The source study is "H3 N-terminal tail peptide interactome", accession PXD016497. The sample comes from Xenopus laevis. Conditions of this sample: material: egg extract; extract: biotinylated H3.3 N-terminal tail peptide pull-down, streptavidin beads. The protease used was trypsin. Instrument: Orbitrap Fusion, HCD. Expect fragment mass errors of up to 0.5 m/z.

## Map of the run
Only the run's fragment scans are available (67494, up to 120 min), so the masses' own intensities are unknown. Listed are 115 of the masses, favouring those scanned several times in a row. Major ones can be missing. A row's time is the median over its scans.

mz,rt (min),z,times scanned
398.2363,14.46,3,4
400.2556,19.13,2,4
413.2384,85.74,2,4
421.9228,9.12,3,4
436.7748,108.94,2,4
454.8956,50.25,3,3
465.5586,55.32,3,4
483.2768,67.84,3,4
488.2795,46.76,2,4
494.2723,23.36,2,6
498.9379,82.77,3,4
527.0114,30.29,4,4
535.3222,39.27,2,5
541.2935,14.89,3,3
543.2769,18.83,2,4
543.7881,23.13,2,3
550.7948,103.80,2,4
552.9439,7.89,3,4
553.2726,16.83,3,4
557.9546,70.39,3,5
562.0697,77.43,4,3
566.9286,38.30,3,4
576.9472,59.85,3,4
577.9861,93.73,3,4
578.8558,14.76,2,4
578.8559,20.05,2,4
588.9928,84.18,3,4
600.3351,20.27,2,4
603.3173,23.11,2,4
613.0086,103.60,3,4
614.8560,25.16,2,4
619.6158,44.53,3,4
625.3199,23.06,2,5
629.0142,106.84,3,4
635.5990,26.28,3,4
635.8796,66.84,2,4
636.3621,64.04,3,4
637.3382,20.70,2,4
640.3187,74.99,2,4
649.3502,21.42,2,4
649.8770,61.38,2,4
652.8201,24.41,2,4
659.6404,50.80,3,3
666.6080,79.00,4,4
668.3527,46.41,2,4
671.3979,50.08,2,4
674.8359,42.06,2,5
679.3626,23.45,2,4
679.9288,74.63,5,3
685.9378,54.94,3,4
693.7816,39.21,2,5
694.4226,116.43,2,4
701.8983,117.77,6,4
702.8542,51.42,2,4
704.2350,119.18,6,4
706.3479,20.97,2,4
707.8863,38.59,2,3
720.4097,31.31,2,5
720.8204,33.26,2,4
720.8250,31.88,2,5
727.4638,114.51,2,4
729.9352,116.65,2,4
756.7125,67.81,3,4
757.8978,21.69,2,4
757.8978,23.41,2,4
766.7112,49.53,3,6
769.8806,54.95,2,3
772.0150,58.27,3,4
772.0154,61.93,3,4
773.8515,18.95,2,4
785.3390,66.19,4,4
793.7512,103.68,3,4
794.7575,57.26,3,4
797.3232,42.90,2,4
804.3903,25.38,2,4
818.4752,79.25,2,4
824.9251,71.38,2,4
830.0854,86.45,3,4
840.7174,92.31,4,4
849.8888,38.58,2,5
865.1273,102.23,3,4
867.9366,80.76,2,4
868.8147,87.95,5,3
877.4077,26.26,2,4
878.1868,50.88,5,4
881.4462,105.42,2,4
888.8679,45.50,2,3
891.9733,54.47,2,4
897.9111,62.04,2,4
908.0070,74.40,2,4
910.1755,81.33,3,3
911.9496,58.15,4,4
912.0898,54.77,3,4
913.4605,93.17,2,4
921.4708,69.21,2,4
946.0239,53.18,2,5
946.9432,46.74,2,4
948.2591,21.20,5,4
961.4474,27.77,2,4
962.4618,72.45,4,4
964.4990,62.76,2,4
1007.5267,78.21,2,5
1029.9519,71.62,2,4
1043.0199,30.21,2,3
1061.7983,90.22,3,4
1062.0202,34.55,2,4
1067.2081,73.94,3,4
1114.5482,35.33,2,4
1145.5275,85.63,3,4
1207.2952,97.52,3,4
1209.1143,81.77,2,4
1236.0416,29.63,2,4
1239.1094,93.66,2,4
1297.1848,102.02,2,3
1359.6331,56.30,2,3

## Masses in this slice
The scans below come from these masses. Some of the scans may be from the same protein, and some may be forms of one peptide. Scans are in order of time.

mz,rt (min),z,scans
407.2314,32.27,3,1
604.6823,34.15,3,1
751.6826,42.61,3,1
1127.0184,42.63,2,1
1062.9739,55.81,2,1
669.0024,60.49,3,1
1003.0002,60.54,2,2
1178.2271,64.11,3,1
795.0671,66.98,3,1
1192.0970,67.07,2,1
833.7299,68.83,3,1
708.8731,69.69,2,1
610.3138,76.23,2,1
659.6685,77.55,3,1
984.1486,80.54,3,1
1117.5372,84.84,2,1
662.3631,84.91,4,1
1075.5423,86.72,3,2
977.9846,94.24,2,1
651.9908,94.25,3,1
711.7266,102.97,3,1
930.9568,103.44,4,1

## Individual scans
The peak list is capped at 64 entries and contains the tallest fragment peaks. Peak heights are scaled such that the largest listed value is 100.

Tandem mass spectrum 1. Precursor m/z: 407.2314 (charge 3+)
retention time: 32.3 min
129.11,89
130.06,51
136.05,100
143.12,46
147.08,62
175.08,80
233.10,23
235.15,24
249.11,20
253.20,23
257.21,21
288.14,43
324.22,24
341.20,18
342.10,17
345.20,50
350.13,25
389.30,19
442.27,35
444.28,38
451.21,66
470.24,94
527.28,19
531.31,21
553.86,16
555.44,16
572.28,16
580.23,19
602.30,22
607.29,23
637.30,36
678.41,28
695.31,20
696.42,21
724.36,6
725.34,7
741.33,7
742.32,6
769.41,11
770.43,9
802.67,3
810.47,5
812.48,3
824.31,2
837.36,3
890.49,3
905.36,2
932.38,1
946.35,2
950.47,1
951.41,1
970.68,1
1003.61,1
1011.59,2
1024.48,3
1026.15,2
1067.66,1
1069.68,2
Best hit: IRAELGEYIR [0.99]
From: a variant or close relative of Cytoplasmic dynein 1 heavy chain 1 (dync1h1.L, A0A1L8F9X9)
Interpreted peaks: imm Y at 136.05; b4 at 470.24; y1 at 175.08; y3 at 451.21; y2 at 288.14; y5 at 637.30; a4 at 442.27; b3-NH3 at 324.22; b2-NH3 at 253.20; y4 at 580.23; b3 at 341.20; y9²⁺ at 553.86; b7 at 769.41; y8 at 950.47

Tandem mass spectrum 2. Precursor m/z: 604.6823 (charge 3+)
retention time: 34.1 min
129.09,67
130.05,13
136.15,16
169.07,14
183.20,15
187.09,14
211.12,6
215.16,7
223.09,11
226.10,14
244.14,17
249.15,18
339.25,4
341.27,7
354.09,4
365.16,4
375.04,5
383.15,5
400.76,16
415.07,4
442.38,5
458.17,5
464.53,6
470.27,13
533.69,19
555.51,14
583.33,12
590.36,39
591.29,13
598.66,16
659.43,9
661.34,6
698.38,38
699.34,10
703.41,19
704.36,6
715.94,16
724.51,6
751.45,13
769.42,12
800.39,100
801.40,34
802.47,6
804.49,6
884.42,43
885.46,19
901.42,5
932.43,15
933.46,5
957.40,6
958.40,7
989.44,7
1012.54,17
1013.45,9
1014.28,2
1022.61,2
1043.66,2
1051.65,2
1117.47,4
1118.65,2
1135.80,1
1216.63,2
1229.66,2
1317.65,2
Best hit: RTLVIDADKPISSQLR [0.99]
From: a variant or close relative of Cytoplasmic dynein 1 heavy chain 1 (dync1h1.L, A0A1L8F9X9)
Interpreted peaks: y7 at 800.39; a1 at 129.09; b8 at 884.42; y5 at 590.36; b6 at 698.38; y7 isotope at 801.40; y6 at 703.41; b8 isotope at 885.46; b9 at 1012.54; y7²⁺ at 400.76; prec-H2O³⁺ at 598.66; b10²⁺ at 555.51; y5 isotope at 591.29; b4 at 470.27; b7-H2O at 751.45; b7 at 769.42; b5 at 583.33; b6 isotope at 699.34; b9 isotope at 1013.45; y6 isotope at 704.36; b3-NH3 at 354.09; y9 at 1043.66; y11 at 1229.66

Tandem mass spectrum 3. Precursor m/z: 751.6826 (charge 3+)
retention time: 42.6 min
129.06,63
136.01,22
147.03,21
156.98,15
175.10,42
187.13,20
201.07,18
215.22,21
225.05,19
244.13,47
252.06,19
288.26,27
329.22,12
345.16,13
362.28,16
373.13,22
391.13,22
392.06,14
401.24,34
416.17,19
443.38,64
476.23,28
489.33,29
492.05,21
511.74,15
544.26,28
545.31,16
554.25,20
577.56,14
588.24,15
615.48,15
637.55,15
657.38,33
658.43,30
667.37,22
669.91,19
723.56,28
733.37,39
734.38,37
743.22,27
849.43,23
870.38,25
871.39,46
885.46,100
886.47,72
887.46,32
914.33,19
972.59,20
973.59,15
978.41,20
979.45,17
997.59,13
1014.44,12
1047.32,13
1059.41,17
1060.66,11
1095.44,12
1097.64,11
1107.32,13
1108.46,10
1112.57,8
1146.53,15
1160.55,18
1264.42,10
Best hit: KFAEDEEEESSSPMLQIQR [0.99]
From: a variant or close relative of Cytoplasmic dynein 1 heavy chain 1 (dync1h1.L, A0A1L8F9X9)
Interpreted peaks: y7 at 885.46; y7 isotope at 886.47; y7²⁺ at 443.38; y1 at 175.10; b13²⁺ at 733.37; y5 at 657.38; b4 at 476.23; y4 at 544.26; b7 at 849.43; y8 at 972.59; b8 at 978.41; b9²⁺ at 554.25; y3 at 416.17; y9 at 1059.41; y8 isotope at 973.59; y10 at 1146.53; b9 at 1107.32; b3-H2O or y5²⁺ at 329.22; b9 isotope at 1108.46

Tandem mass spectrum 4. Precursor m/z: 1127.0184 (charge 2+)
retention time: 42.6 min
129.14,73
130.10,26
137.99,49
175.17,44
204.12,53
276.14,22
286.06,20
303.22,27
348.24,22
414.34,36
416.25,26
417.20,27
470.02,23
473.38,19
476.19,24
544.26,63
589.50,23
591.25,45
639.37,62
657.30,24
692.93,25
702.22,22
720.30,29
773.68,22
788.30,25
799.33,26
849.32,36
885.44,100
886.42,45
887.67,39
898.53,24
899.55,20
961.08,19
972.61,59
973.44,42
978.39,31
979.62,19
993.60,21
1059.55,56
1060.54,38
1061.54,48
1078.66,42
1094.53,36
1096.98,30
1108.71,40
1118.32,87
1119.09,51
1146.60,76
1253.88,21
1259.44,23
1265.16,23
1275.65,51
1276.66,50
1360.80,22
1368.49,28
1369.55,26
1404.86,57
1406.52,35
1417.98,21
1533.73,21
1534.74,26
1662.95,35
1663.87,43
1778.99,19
Same neutral mass as scan 3, in a different charge state and at about the same time. Recurring here: that scan's y1, y3, y4, y5, y7, y8, y9 and y10.
Best hit: KFAEDEEEESSSPMLQIQR [0.99]
From: a variant or close relative of Cytoplasmic dynein 1 heavy chain 1 (dync1h1.L, A0A1L8F9X9)
Interpreted peaks: y7 at 885.44; prec-H2O²⁺ at 1118.32; y10 at 1146.60; y4 at 544.26; y5-H2O at 639.37; y8 at 972.61; y12 at 1404.86; y9 at 1059.55; y11 at 1275.65; y11 isotope at 1276.66; b5 at 591.25; y7 isotope at 886.42; y1 at 175.17; y14 isotope at 1663.87; y8 isotope at 973.44; y9 isotope at 1060.54; b7 at 849.32; y14 at 1662.95; b8 at 978.39; b6 at 720.30; b12 at 1368.49; y2 at 303.22; y3 at 416.25; b12 isotope at 1369.55; y6 at 788.30; y5 at 657.30; b4 at 476.19; b6-H2O at 702.22; b2 at 276.14; y13 at 1533.73; y2-NH3 at 286.06

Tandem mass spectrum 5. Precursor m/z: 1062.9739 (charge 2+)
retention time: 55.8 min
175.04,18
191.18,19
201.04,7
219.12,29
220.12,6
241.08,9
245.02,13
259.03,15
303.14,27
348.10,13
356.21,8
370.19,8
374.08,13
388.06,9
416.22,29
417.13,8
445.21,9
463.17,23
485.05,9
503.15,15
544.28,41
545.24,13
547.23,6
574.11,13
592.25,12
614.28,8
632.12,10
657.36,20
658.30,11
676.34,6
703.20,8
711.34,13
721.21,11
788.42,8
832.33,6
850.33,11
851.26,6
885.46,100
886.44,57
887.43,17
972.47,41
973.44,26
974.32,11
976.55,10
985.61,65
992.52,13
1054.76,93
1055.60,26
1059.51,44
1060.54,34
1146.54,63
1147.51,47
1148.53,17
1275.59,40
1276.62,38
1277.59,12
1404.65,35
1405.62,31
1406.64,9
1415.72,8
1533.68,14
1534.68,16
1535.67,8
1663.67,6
Relative to scan 4, this peptide measures about 128.09 Da lighter. Recurring here: that scan's y6, y7, y8, y9, y10, y11, y12 and y13. Shifted by that mass: scan 4's b4 to 348.10 (b3 here), b5 to 463.17 (b4 here), b6 to 592.25 (b5 here), b7 to 721.21 (b6 here), b8 to 850.33 (b7 here).
Best hit: FAEDEEEESSSPMLQIQR [0.99]
From: a variant or close relative of Cytoplasmic dynein 1 heavy chain 1 (dync1h1.L, A0A1L8F9X9)
Interpreted peaks: y7 at 885.46; prec-NH3²⁺ at 1054.76; y10 at 1146.54; y7 isotope at 886.44; y10 isotope at 1147.51; y9 at 1059.51; y8 at 972.47; y4 at 544.28; y11 at 1275.59; y11 isotope at 1276.62; y12 at 1404.65; y9 isotope at 1060.54; y12 isotope at 1405.62; b2 at 219.12; y3 at 416.22; y2 at 303.14; y8 isotope at 973.44; b4 at 463.17; y5 at 657.36; a2 at 191.18; y1 at 175.04; y13 isotope at 1534.68; y13 at 1533.68; b5-H2O at 574.11; y4 isotope at 545.24; b3 at 348.10; b5 at 592.25; b7 at 850.33; y5 isotope at 658.30; b6 at 721.21; b4-H2O at 445.21; b6-H2O at 703.20; y3 isotope at 417.13; y6 at 788.42; b2-H2O at 201.04; b7 isotope at 851.26; b7-H2O at 832.33

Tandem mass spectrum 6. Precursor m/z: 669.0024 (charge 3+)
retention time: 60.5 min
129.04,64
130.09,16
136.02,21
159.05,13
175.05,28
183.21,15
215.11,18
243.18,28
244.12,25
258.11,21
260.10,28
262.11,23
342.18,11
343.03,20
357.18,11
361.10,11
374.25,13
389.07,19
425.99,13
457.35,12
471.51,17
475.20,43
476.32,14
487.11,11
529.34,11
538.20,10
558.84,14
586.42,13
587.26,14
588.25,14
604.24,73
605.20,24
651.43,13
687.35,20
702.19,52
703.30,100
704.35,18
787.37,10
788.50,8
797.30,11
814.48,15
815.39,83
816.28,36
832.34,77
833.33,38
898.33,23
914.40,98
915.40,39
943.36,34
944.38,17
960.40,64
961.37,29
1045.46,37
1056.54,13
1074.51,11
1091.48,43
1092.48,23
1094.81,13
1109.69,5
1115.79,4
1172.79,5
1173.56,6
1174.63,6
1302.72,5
Best hit: KVEETDLVMQEVENVSR [0.99]
From: a variant or close relative of Cytoplasmic dynein 1 heavy chain 1 (dync1h1.L, A0A1L8F9X9)
Interpreted peaks: y6 at 703.30; b8 at 914.40; b7 at 815.39; y7 at 832.34; y5 at 604.24; y8 at 960.40; b6 at 702.19; y4 at 475.20; y9 at 1091.48; b8 isotope at 915.40; y7 isotope at 833.33; b9 at 1045.46; b7 isotope at 816.28; y8 isotope at 961.37; y1 at 175.05; y5 isotope at 605.20; y9 isotope at 1092.48; y2 at 262.11; y6 isotope at 704.35; y4 isotope at 476.32; b7-H2O at 797.30; y3 at 361.10; b3 at 357.18; a7 at 787.37; b10 at 1173.56; b11 at 1302.72

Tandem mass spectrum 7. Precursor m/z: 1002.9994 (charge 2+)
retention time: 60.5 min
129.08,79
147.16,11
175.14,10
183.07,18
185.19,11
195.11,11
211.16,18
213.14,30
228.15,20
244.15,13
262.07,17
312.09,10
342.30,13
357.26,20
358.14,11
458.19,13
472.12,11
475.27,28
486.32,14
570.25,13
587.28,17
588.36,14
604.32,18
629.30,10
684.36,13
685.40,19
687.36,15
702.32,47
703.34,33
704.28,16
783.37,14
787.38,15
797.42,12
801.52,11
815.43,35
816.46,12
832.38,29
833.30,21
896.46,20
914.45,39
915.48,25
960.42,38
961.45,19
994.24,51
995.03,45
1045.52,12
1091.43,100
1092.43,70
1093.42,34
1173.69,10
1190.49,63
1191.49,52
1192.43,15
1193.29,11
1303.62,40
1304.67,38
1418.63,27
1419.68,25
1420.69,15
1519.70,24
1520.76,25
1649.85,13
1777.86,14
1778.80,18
Same neutral mass as scan 6, in a different charge state and at about the same time. The peaks in common include scan 6's y1, y2, y4, y5, y6, y7, y8 and y9.
Best hit: KVEETDLVMQEVENVSR [0.99]
From: a variant or close relative of Cytoplasmic dynein 1 heavy chain 1 (dync1h1.L, A0A1L8F9X9)
Interpreted peaks: y9 at 1091.43; y9 isotope at 1092.43; y10 at 1190.49; y10 isotope at 1191.49; prec-H2O²⁺ at 994.24; b6 at 702.32; y11 at 1303.62; b8 at 914.45; y11 isotope at 1304.67; y8 at 960.42; b7 at 815.43; y6 at 703.34; y7 at 832.38; y4 at 475.27; y12 at 1418.63; b8 isotope at 915.48; y13 isotope at 1520.76; y12 isotope at 1419.68; y13 at 1519.70; b3 at 357.26; b8-H2O at 896.46; b2 at 228.15; y8 isotope at 961.45; y6-H2O or b6-NH3 at 685.40; y15 isotope at 1778.80; b2-NH3 at 211.16; y5 at 604.32; y2 at 262.07; b5 at 587.28; y6 isotope at 704.28; a7 at 787.38; y15 at 1777.86; b4 at 486.32; b5-NH3 at 570.25; a4 or y4-NH3 at 458.19; b6-H2O at 684.36; y2-H2O at 244.15; b7-H2O at 797.42; b7 isotope at 816.46; b9 at 1045.52; y1 at 175.14; b10 at 1173.69

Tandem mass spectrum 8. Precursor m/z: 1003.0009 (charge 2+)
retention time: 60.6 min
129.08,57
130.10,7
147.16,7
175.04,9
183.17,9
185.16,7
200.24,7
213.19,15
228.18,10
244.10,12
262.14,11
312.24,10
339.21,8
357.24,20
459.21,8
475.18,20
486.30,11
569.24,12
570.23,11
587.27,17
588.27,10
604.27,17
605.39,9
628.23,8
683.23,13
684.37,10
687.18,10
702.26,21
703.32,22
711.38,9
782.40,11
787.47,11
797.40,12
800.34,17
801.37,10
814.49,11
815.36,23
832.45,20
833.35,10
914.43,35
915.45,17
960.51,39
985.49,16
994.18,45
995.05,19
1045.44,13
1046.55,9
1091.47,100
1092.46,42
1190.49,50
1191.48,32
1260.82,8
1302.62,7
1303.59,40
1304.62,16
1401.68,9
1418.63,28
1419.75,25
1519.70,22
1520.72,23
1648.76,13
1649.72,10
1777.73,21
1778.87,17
The same neutral mass as scan 6, at another charge and at about the same time. The peaks in common include scan 6's y1, y2, y4, y5, y6, y7, y8 and y9.
Best hit: KVEETDLVMQEVENVSR [0.99]
From: a variant or close relative of Cytoplasmic dynein 1 heavy chain 1 (dync1h1.L, A0A1L8F9X9)
Interpreted peaks: y9 at 1091.47; y10 at 1190.49; prec-H2O²⁺ at 994.18; y9 isotope at 1092.46; y11 at 1303.59; y8 at 960.51; b8 at 914.43; y10 isotope at 1191.48; y12 at 1418.63; y12 isotope at 1419.75; b7 at 815.36; y13 isotope at 1520.72; y13 at 1519.70; y6 at 703.32; b6 at 702.26; y15 at 1777.73; y4 at 475.18; y7 at 832.45; b3 at 357.24; y5 at 604.27; b5 at 587.27; y15 isotope at 1778.87; b8 isotope at 915.45; y11 isotope at 1304.62; y14 at 1648.76; b9 at 1045.44; y2-H2O at 244.10; b5-H2O at 569.24; b7-H2O at 797.40; b4 at 486.30; y2 at 262.14; y14 isotope at 1649.72; b2 at 228.18; y7 isotope at 833.35; y1 at 175.04; b12 at 1401.68; y5 isotope at 605.39; b9 isotope at 1046.55; b3-H2O at 339.21; b11 at 1302.62; a2 at 200.24

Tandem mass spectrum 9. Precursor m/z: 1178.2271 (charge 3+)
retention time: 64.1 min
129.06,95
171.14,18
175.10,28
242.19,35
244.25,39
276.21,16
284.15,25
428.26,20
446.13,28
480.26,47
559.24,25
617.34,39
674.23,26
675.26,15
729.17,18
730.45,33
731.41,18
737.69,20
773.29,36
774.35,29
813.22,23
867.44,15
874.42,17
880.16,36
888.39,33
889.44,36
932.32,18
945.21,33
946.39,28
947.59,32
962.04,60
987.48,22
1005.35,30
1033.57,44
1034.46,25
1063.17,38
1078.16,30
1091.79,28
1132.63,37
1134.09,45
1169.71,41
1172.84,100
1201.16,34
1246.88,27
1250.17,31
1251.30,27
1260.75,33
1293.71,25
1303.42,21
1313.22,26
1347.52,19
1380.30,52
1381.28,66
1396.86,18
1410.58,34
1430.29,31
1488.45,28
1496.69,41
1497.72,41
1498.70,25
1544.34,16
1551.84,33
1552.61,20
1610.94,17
Best hit: STLKEDVGDEGEEEKEFISYNVSTDIHYGLK isolated at M+1 [0.98]
From: a variant or close relative of Cytoplasmic dynein 1 heavy chain 1 (dync1h1.L, A0A1L8F9X9)
Interpreted peaks: y1-H2O at 129.06; b17²⁺ at 962.04; y24²⁺ at 1380.30; y4 at 480.26; y9 at 1033.57; y13 at 1496.69; y13 isotope at 1497.72; y5 at 617.34; y10 at 1132.63; b7 at 773.29; y2-H2O at 242.19; y20²⁺ at 1201.16; y6 at 730.45; b16²⁺ at 888.39; y27²⁺ at 1551.84; b22²⁺ at 1250.17; b29³⁺ at 1091.79; b6 at 674.23; y9 isotope at 1034.46; b3-H2O at 284.15; b5 at 559.24; b23²⁺ at 1293.71; y6 isotope at 731.41; b2-H2O at 171.14; b6 isotope at 675.26

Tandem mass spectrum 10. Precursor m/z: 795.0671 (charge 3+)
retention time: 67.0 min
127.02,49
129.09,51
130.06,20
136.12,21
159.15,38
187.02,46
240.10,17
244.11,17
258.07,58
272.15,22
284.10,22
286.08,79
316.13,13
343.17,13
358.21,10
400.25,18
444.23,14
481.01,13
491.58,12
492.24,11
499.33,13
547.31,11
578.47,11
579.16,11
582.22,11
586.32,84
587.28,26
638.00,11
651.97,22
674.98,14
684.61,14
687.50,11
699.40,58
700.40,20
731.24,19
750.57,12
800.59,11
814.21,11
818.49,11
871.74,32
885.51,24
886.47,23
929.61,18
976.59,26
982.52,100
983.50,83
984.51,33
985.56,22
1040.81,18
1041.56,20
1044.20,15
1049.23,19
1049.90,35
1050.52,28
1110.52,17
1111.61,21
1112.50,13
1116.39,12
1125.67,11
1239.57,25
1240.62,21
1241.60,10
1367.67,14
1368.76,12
Best hit: VWEQVDQMKEQPWISVQPR [0.99]
From: a variant or close relative of Cytoplasmic dynein 1 heavy chain 1 (dync1h1.L, A0A1L8F9X9)
Interpreted peaks: y8 at 982.52; y5 at 586.32; b2 at 286.08; y6 at 699.40; a2 at 258.07; imm W at 159.15; y17²⁺ at 1049.90; y14²⁺ at 871.74; y5 isotope at 587.28; y10 at 1239.57; y7 at 885.51; y2 at 272.15; y10 isotope at 1240.62; y6 isotope at 700.40; y3 at 400.25; y9 at 1110.52; y11²⁺ at 684.61; y11 at 1367.67; y4 at 499.33; y11 isotope at 1368.76; y13²⁺ at 814.21

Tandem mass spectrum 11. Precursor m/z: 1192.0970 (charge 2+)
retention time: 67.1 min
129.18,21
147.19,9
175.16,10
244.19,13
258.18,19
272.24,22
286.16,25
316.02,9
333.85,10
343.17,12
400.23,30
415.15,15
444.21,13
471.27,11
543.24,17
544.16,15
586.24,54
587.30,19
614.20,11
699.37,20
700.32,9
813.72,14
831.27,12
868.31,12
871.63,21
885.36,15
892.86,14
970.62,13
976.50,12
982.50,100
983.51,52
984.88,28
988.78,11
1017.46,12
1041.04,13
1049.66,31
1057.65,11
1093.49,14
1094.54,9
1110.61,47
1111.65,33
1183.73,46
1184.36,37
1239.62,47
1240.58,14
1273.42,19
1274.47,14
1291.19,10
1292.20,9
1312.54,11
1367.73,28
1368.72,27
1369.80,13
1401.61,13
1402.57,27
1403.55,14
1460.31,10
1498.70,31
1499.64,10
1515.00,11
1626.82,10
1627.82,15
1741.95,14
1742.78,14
Same neutral mass as scan 10, in a different charge state and at about the same time. The peaks in common include scan 10's y5, y6, y8, y9, y10, y11, y14²⁺ and y17²⁺.
Best hit: VWEQVDQMKEQPWISVQPR [0.99]
From: a variant or close relative of Cytoplasmic dynein 1 heavy chain 1 (dync1h1.L, A0A1L8F9X9)
Interpreted peaks: y8 at 982.50; y5 at 586.24; y8 isotope at 983.51; y9 at 1110.61; y10 at 1239.62; y9 isotope at 1111.65; y17²⁺ at 1049.66; y12 or b12 at 1498.70; y3 at 400.23; y11 at 1367.73; y11 isotope at 1368.72; b2 at 286.16; y2 at 272.24; y14²⁺ at 871.63; y6 at 699.37; b10 at 1273.42; y5 isotope at 587.30; a2 at 258.18; b4 at 543.24; b7 at 885.36; b3 at 415.15; y14 at 1741.95; y14 isotope at 1742.78; y10 isotope at 1240.58; b10 isotope at 1274.47; b11 at 1401.61; b7-NH3 at 868.31; y13 at 1626.82; y1 at 175.16; y6 isotope at 700.32

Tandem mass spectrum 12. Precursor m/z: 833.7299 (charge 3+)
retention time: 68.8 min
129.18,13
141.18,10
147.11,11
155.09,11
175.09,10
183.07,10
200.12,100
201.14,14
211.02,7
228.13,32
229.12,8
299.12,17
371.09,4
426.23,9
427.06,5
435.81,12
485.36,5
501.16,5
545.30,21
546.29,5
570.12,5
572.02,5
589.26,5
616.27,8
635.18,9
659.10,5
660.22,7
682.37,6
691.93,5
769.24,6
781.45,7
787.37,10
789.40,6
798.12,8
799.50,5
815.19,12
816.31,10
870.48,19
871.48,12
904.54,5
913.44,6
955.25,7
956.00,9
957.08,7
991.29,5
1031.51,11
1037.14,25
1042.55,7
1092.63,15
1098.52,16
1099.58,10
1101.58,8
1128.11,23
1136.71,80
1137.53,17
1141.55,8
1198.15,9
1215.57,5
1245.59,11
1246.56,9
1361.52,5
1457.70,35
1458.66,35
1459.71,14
Best hit: NIAQYNSNHPDFPMPIDQLER [0.99]
From: a variant or close relative of Cytoplasmic dynein 1 heavy chain 1 (dync1h1.L, A0A1L8F9X9)
Interpreted peaks: a2 at 200.12; y19²⁺ at 1136.71; y12 isotope at 1458.66; y12 at 1457.70; b2 at 228.13; y17²⁺ at 1037.14; y4 at 545.30; y7 at 870.48; b3 at 299.12; y9 at 1098.52; b14²⁺ at 815.19; y7²⁺ at 435.81; y7 isotope at 871.48; y10 at 1245.59; y9 isotope at 1099.58; y1 at 175.09; y10 isotope at 1246.56; y13²⁺ at 798.12; b2-NH3 at 211.02; b9 at 1042.55; y5 at 660.22; y4 isotope at 546.29; y17³⁺ at 691.93; y8²⁺ at 501.16

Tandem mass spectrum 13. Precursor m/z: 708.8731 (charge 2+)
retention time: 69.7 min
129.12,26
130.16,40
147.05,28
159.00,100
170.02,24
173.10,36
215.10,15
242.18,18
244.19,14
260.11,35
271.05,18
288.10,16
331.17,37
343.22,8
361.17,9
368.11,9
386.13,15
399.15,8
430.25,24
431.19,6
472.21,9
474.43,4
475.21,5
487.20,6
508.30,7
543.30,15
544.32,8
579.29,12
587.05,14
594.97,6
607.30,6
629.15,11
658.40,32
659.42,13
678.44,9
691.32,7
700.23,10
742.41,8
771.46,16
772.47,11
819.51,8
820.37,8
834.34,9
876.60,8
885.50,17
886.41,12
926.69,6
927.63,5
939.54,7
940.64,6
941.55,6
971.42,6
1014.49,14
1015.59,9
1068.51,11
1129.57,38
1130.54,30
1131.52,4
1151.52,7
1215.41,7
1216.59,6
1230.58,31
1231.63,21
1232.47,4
Best hit: WTDENIDIVALK [0.99]
From: a variant or close relative of Cytoplasmic dynein 1 heavy chain 1 (dync1h1.L, A0A1L8F9X9)
Interpreted peaks: y10 at 1129.57; y3 at 331.17; y2 or a2 at 260.11; y6 at 658.40; y11 at 1230.58; y10 isotope at 1130.54; y1 at 147.05; y1-H2O at 129.12; y4 at 430.25; y11 isotope at 1231.63; y2-H2O at 242.18; b2-NH3 at 271.05; y8 at 885.50; b2 at 288.10; y7 at 771.46; y7²⁺ or b3-NH3 at 386.13; y5 at 543.30; y9 at 1014.49; y6 isotope at 659.42; y8 isotope at 886.41; b5-NH3 at 629.15; b9-H2O at 1068.51; y9 isotope at 1015.59; y4 isotope at 431.19

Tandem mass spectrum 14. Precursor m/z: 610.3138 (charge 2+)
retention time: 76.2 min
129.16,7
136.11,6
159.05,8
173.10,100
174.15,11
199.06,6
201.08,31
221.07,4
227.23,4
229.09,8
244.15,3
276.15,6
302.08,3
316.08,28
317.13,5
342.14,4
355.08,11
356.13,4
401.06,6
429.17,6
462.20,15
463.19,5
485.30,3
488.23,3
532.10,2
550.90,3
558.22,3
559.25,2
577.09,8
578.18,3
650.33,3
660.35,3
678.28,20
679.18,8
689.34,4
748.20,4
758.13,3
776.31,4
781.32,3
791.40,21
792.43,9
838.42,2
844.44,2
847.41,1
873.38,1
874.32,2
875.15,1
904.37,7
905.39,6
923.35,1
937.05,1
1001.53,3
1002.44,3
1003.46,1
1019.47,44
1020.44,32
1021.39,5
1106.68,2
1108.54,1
Best hit: SIDLLTDWEK [0.99]
From: a variant or close relative of Cytoplasmic dynein 1 heavy chain 1 (dync1h1.L, A0A1L8F9X9)
Interpreted peaks: a2 at 173.10; y8 at 1019.47; y8 isotope at 1020.44; b2 at 201.08; b3 at 316.08; y6 at 791.40; y5 at 678.28; y3 at 462.20; y6 isotope at 792.43; y4 at 577.09; y5 isotope at 679.18; imm W at 159.05; y1-H2O at 129.16; y7 at 904.37; y2 at 276.15; b4 at 429.17; y3 isotope at 463.19; y8-H2O at 1001.53; y5-H2O at 660.35; y4 isotope at 578.18

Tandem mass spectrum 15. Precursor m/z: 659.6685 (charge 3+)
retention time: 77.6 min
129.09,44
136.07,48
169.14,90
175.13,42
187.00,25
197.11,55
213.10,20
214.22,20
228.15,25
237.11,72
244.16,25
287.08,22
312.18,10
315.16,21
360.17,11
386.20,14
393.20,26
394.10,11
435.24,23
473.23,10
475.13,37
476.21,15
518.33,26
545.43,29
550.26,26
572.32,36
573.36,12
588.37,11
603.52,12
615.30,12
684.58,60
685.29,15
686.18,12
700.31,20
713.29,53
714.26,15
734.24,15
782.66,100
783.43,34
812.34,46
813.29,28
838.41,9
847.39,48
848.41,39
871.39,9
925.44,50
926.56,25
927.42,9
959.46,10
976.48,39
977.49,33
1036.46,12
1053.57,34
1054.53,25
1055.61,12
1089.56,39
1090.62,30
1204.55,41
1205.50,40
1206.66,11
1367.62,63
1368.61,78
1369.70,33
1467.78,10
Best hit: GAVGEPVYDLEFQHFLR [0.99]
From: a variant or close relative of Cytoplasmic dynein 1 heavy chain 1 (dync1h1.L, A0A1L8F9X9)
Interpreted peaks: y12²⁺ at 782.66; y10 at 1367.62; y10²⁺ at 684.58; y15²⁺ at 925.44; imm Y at 136.07; y6 at 847.39; b2 at 129.09; y1 at 175.13; y9 at 1204.55; y8 at 1089.56; y7 at 976.48; y4 at 572.32; y8 isotope at 1090.62; y8²⁺ at 545.43; b3 at 228.15; y3 at 435.24; y5 at 700.31; y11²⁺ at 734.24; a5 at 386.20; y4 isotope at 573.36; y7-NH3 at 959.46; y13-NH3²⁺ or y13-H2O²⁺ at 838.41

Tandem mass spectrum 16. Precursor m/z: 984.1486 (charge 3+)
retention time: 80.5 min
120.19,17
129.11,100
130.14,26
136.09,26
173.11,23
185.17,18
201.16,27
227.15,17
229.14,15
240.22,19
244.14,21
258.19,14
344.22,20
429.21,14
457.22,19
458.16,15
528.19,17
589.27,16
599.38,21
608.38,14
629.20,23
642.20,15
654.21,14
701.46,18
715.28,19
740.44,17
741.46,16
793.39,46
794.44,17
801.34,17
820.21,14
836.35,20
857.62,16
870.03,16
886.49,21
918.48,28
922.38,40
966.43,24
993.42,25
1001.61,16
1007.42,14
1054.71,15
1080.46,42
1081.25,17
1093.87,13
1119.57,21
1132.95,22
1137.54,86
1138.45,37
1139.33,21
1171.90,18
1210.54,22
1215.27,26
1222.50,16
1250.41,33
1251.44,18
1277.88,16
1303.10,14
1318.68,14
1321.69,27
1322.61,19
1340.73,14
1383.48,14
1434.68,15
Best hit: VEDLATEQNSQITSIAIGSAEGFNQAEK [0.99]
From: a variant or close relative of Cytoplasmic dynein 1 heavy chain 1 (dync1h1.L, A0A1L8F9X9)
Interpreted peaks: y1-H2O at 129.11; y11 at 1137.54; y7 at 793.39; y10 at 1080.46; y8 at 922.38; y11 isotope at 1138.45; y12 at 1250.41; a2 at 201.16; y13 at 1321.69; y9 at 993.42; b6 at 629.20; b8 at 886.49; y11-H2O at 1119.57; b3 at 344.22; b4 at 457.22; y13 isotope at 1322.61; y12 isotope at 1251.44; y7 isotope at 794.44; imm F at 120.19; b5 at 528.19; y5 at 589.27; y14 at 1434.68; b2 at 229.14; a4 at 429.21; b25²⁺ at 1303.10; y2-H2O at 258.19

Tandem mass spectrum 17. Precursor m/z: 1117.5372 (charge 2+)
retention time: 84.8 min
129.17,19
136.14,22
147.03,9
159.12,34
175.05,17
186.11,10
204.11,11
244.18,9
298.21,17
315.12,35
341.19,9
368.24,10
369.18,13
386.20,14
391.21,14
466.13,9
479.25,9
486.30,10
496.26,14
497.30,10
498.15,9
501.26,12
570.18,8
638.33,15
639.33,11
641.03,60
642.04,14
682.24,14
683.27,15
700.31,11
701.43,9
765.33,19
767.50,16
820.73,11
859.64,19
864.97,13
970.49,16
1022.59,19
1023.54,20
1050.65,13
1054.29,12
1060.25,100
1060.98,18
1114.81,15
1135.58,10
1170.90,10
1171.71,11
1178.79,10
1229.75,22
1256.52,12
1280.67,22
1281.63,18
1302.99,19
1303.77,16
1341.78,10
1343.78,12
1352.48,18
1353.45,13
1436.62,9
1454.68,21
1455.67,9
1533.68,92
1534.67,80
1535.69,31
Best hit: WQANSLPADDLCTENAIMLK isolated at M+1 [0.99]
From: a variant or close relative of Cytoplasmic dynein 1 heavy chain 1 (dync1h1.L, A0A1L8F9X9)
Interpreted peaks: y14 at 1533.68; y14 isotope at 1534.67; b2 at 315.12; y9 at 1022.59; y1-H2O at 129.17; b2-NH3 at 298.21; y14²⁺ at 767.50; b6-NH3 or y12²⁺ at 683.27; b3 at 386.20; y3 at 391.21; b6-H2O at 682.24; b3-NH3 at 369.18; b6 at 700.31; y4-H2O at 486.30; y10 at 1135.58; b3-H2O at 368.24; y1 at 147.03; y13 at 1436.62; b5-NH3 at 570.18

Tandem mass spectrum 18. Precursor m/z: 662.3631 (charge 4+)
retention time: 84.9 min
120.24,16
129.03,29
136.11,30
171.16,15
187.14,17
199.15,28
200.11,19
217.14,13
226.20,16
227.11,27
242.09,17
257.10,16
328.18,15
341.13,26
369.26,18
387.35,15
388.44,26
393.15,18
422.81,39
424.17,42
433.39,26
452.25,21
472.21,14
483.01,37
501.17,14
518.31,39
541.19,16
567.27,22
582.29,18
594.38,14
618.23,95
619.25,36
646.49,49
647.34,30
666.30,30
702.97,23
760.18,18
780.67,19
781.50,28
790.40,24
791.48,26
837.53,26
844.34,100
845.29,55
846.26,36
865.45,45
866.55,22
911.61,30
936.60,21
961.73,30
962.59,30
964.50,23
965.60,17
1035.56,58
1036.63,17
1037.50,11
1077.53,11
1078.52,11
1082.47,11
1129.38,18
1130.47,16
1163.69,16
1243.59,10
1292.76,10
Best hit: VLRPQVTAVAQQILGEVPEPQDMK [0.99]
From: a variant or close relative of Cytoplasmic dynein 1 heavy chain 1 (dync1h1.L, A0A1L8F9X9)
Interpreted peaks: y7 at 844.34; y5 at 618.23; b10 at 1035.56; y7 isotope at 845.29; b12²⁺ at 646.49; b8 at 865.45; y7²⁺ at 422.81; b10²⁺ at 518.31; b9²⁺ at 483.01; y5 isotope at 619.25; y1-H2O at 129.03; a3 at 341.13; b8²⁺ at 433.39; b9 at 964.50; b13²⁺ at 702.97; b8 isotope at 866.55; a9 at 936.60; b11²⁺ at 582.29; y3 at 393.15; y10 at 1129.38; b3 at 369.26; b10 isotope at 1036.63; b9 isotope at 965.60; y10 isotope at 1130.47; b11 at 1163.69; y8²⁺ at 472.21; b5 at 594.38

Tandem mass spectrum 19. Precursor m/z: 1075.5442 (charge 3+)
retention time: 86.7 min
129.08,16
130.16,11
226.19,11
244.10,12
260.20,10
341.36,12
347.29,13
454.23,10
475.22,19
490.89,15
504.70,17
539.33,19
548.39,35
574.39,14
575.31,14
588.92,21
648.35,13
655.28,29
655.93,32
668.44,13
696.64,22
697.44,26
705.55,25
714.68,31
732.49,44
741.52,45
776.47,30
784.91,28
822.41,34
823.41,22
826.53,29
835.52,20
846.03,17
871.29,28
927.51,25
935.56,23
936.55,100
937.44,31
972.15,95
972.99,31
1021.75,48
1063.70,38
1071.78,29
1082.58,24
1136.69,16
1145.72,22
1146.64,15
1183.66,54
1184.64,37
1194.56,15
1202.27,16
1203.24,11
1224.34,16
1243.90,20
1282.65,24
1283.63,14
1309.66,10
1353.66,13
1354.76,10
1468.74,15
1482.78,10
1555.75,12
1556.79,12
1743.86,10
Best hit: SRQELEQHSVDTASTSDAVTFITFVQSLK [0.99]
From: a variant or close relative of Cytoplasmic dynein 1 heavy chain 1 (dync1h1.L, A0A1L8F9X9)
Interpreted peaks: b17²⁺ at 936.55; b18²⁺ at 972.15; y10 at 1183.66; b19²⁺ at 1021.75; b13²⁺ at 741.52; y10 isotope at 1184.64; b9²⁺ at 548.39; y7 at 822.41; b15-H2O²⁺ at 826.53; b20²⁺ at 1071.78; b11²⁺ at 655.28; b14²⁺ at 784.91; b7 or y24³⁺ at 871.29; b17-H2O²⁺ at 927.51; y9 at 1082.58; y11 at 1282.65; y8 at 935.56; b21²⁺ at 1145.72; y7 isotope at 823.41; b15²⁺ at 835.52; y4 at 475.22; b8²⁺ at 504.70; b22²⁺ at 1202.27; b21-H2O²⁺ at 1136.69; y1-H2O at 129.08; y13 at 1468.74; b10 at 1194.56; y5 at 574.39; y11 isotope at 1283.63; y3 at 347.29; y12 at 1353.66; b18³⁺ at 648.35; b2 at 244.10; y14 at 1555.75; y14 isotope at 1556.79; y16 at 1743.86; y12 isotope at 1354.76; y2 at 260.20; b11 at 1309.66

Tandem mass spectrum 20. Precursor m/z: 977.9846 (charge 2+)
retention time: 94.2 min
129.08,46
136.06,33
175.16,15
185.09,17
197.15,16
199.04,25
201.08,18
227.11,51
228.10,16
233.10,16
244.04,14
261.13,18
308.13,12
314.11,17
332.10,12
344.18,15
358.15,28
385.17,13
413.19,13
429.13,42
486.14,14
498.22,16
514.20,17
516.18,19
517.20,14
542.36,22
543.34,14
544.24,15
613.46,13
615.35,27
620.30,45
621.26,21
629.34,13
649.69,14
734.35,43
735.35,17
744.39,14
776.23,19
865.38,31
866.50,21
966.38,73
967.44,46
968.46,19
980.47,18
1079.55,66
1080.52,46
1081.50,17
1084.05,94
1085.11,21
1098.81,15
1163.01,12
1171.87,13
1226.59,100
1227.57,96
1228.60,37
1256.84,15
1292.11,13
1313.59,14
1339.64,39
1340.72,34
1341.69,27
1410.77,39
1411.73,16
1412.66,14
Best hit: VSPEMAIFITMNPGYAGR isolated at M+1 [0.99]
From: a variant or close relative of Cytoplasmic dynein 1 heavy chain 1 (dync1h1.L, A0A1L8F9X9)
Interpreted peaks: y11 at 1226.59; y11 isotope at 1227.57; y9 at 966.38; y10 at 1079.55; y10 isotope at 1080.52; y9 isotope at 967.44; y6 at 620.30; y7 at 734.35; y13 at 1410.77; y12 at 1339.64; y12 isotope at 1340.72; imm Y at 136.06; y8 at 865.38; b6 at 615.35; y6 isotope at 621.26; y8 isotope at 866.50; a5 at 516.18; y7 isotope at 735.35; y13 isotope at 1411.73; y1 at 175.16; b5 at 544.24; a4 at 385.17; b4 at 413.19

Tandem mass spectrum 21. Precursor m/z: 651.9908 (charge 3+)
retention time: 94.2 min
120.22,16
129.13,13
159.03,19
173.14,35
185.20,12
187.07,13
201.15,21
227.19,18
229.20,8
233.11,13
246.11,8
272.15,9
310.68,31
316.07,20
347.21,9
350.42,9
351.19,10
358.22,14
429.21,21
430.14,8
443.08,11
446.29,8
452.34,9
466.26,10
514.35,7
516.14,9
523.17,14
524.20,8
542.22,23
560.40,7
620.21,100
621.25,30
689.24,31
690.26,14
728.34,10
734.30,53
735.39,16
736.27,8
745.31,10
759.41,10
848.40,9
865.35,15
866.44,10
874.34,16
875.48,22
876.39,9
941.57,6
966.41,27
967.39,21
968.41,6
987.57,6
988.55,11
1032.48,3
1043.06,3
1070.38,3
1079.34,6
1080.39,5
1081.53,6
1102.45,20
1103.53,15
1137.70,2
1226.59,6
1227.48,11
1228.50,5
Best hit: VSPEMAIFITMNPGYAGR [0.98]
From: a variant or close relative of Cytoplasmic dynein 1 heavy chain 1 (dync1h1.L, A0A1L8F9X9)
Interpreted peaks: y6 at 620.21; y7 at 734.30; y6²⁺ at 310.68; y6 isotope at 621.25; y9 at 966.41; b8 or y16-H2O²⁺ at 875.48; a2 at 159.03; y7 isotope at 735.39; y8 at 865.35; y5 at 523.17; b2 at 187.07; b9 at 988.55; y4 at 466.26; b14²⁺ at 745.31; y8 isotope at 866.44; b7 at 728.34; y11 at 1226.59; y10 at 1079.34; y10 isotope at 1080.39

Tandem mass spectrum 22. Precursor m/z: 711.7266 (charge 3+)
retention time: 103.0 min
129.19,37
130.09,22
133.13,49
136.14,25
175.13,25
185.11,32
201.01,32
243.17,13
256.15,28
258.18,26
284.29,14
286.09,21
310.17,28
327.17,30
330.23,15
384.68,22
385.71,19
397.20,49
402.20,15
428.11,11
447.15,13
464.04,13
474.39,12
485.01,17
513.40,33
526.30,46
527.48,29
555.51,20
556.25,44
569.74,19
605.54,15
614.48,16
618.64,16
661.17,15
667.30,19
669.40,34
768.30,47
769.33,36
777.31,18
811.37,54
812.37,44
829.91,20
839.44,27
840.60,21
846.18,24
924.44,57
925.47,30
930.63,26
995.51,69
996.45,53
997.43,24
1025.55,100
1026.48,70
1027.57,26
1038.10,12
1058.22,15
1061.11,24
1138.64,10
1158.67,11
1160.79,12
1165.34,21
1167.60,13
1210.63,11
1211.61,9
Best hit: KEVQALVAEGIALVWESYK [0.99]
From: a variant or close relative of Cytoplasmic dynein 1 heavy chain 1 (dync1h1.L, A0A1L8F9X9)
Interpreted peaks: b10 at 1025.55; b10 isotope at 1026.48; y8 at 995.51; y7 at 924.44; y6 at 811.37; y8 isotope at 996.45; y3 at 397.20; y4 at 526.30; b5 at 556.25; b6 at 669.40; b10²⁺ at 513.40; y7 isotope at 925.47; y2 at 310.17; b8 at 839.44; b2 at 258.18; imm Y at 136.14; b7²⁺ at 384.68; b11²⁺ at 569.74; b9²⁺ at 485.01; b12²⁺ at 605.54; b4²⁺ at 243.17; b11 at 1138.64

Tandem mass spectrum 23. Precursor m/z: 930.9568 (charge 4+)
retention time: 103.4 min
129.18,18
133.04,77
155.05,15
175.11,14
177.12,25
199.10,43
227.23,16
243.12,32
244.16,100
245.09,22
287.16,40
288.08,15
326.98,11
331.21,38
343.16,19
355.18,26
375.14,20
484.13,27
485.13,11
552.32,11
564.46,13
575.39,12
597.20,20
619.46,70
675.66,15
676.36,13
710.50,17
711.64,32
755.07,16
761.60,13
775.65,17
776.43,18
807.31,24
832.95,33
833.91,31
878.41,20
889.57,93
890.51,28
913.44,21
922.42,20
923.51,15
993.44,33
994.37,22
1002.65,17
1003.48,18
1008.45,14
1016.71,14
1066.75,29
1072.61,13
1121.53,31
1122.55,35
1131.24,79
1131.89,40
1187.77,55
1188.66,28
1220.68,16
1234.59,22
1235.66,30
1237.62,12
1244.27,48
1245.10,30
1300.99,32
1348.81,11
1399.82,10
Best hit: HERGEVVDEGEIAENLPEQEILIQSVCETMVPK [0.99]
From: a variant or close relative of Cytoplasmic dynein 1 heavy chain 1 (dync1h1.L, A0A1L8F9X9)
Interpreted peaks: y2 at 244.16; b16²⁺ at 889.57; b20²⁺ at 1131.24; b11²⁺ at 619.46; b21²⁺ at 1187.77; b22²⁺ at 1244.27; b15²⁺ at 832.95; y9 at 993.44; b19³⁺ or b13²⁺ at 711.64; b23²⁺ at 1300.99; y10 at 1121.53; b19²⁺ at 1066.75; y7 or b7 at 807.31; y11 at 1234.59; y9 isotope at 994.37; b8 at 922.42; y3 at 343.16; y1-H2O at 129.18; b18²⁺ at 1002.65; y5 at 575.39; b11 at 1237.62

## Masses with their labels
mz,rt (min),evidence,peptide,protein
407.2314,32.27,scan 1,IRAELGEYIR,a variant or close relative of dync1h1.L
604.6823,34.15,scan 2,RTLVIDADKPISSQLR,a variant or close relative of dync1h1.L
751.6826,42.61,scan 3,KFAEDEEEESSSPMLQIQR,a variant or close relative of dync1h1.L
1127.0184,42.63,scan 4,KFAEDEEEESSSPMLQIQR,a variant or close relative of dync1h1.L
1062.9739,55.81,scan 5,FAEDEEEESSSPMLQIQR,a variant or close relative of dync1h1.L
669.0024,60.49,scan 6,KVEETDLVMQEVENVSR,a variant or close relative of dync1h1.L
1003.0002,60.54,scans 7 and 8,KVEETDLVMQEVENVSR,a variant or close relative of dync1h1.L
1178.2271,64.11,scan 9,STLKEDVGDEGEEEKEFISYNVSTDIHYGLK isolated at M+1,a variant or close relative of dync1h1.L
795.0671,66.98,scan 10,VWEQVDQMKEQPWISVQPR,a variant or close relative of dync1h1.L
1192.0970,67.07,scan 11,VWEQVDQMKEQPWISVQPR,a variant or close relative of dync1h1.L
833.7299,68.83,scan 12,NIAQYNSNHPDFPMPIDQLER,a variant or close relative of dync1h1.L
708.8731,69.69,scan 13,WTDENIDIVALK,a variant or close relative of dync1h1.L
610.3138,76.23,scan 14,SIDLLTDWEK,a variant or close relative of dync1h1.L
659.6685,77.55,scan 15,GAVGEPVYDLEFQHFLR,a variant or close relative of dync1h1.L
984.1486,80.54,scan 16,VEDLATEQNSQITSIAIGSAEGFNQAEK,a variant or close relative of dync1h1.L
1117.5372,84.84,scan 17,WQANSLPADDLCTENAIMLK isolated at M+1,a variant or close relative of dync1h1.L
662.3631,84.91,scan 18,VLRPQVTAVAQQILGEVPEPQDMK,a variant or close relative of dync1h1.L
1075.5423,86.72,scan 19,SRQELEQHSVDTASTSDAVTFITFVQSLK,a variant or close relative of dync1h1.L
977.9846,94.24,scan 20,VSPEMAIFITMNPGYAGR isolated at M+1,a variant or close relative of dync1h1.L
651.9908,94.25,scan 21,VSPEMAIFITMNPGYAGR,a variant or close relative of dync1h1.L
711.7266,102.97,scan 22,KEVQALVAEGIALVWESYK,a variant or close relative of dync1h1.L
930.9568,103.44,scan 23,HERGEVVDEGEIAENLPEQEILIQSVCETMVPK,a variant or close relative of dync1h1.L

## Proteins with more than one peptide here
- Scans 1, 2, 3, 4, 5, 6, 7, 8, 9, 10, 11, 12, 13, 14, 15, 16, 17, 18, 19, 20, 21, 22 and 23: 18 peptides of Cytoplasmic dynein 1 heavy chain 1 (dync1h1.L, A0A1L8F9X9) or of its close relatives.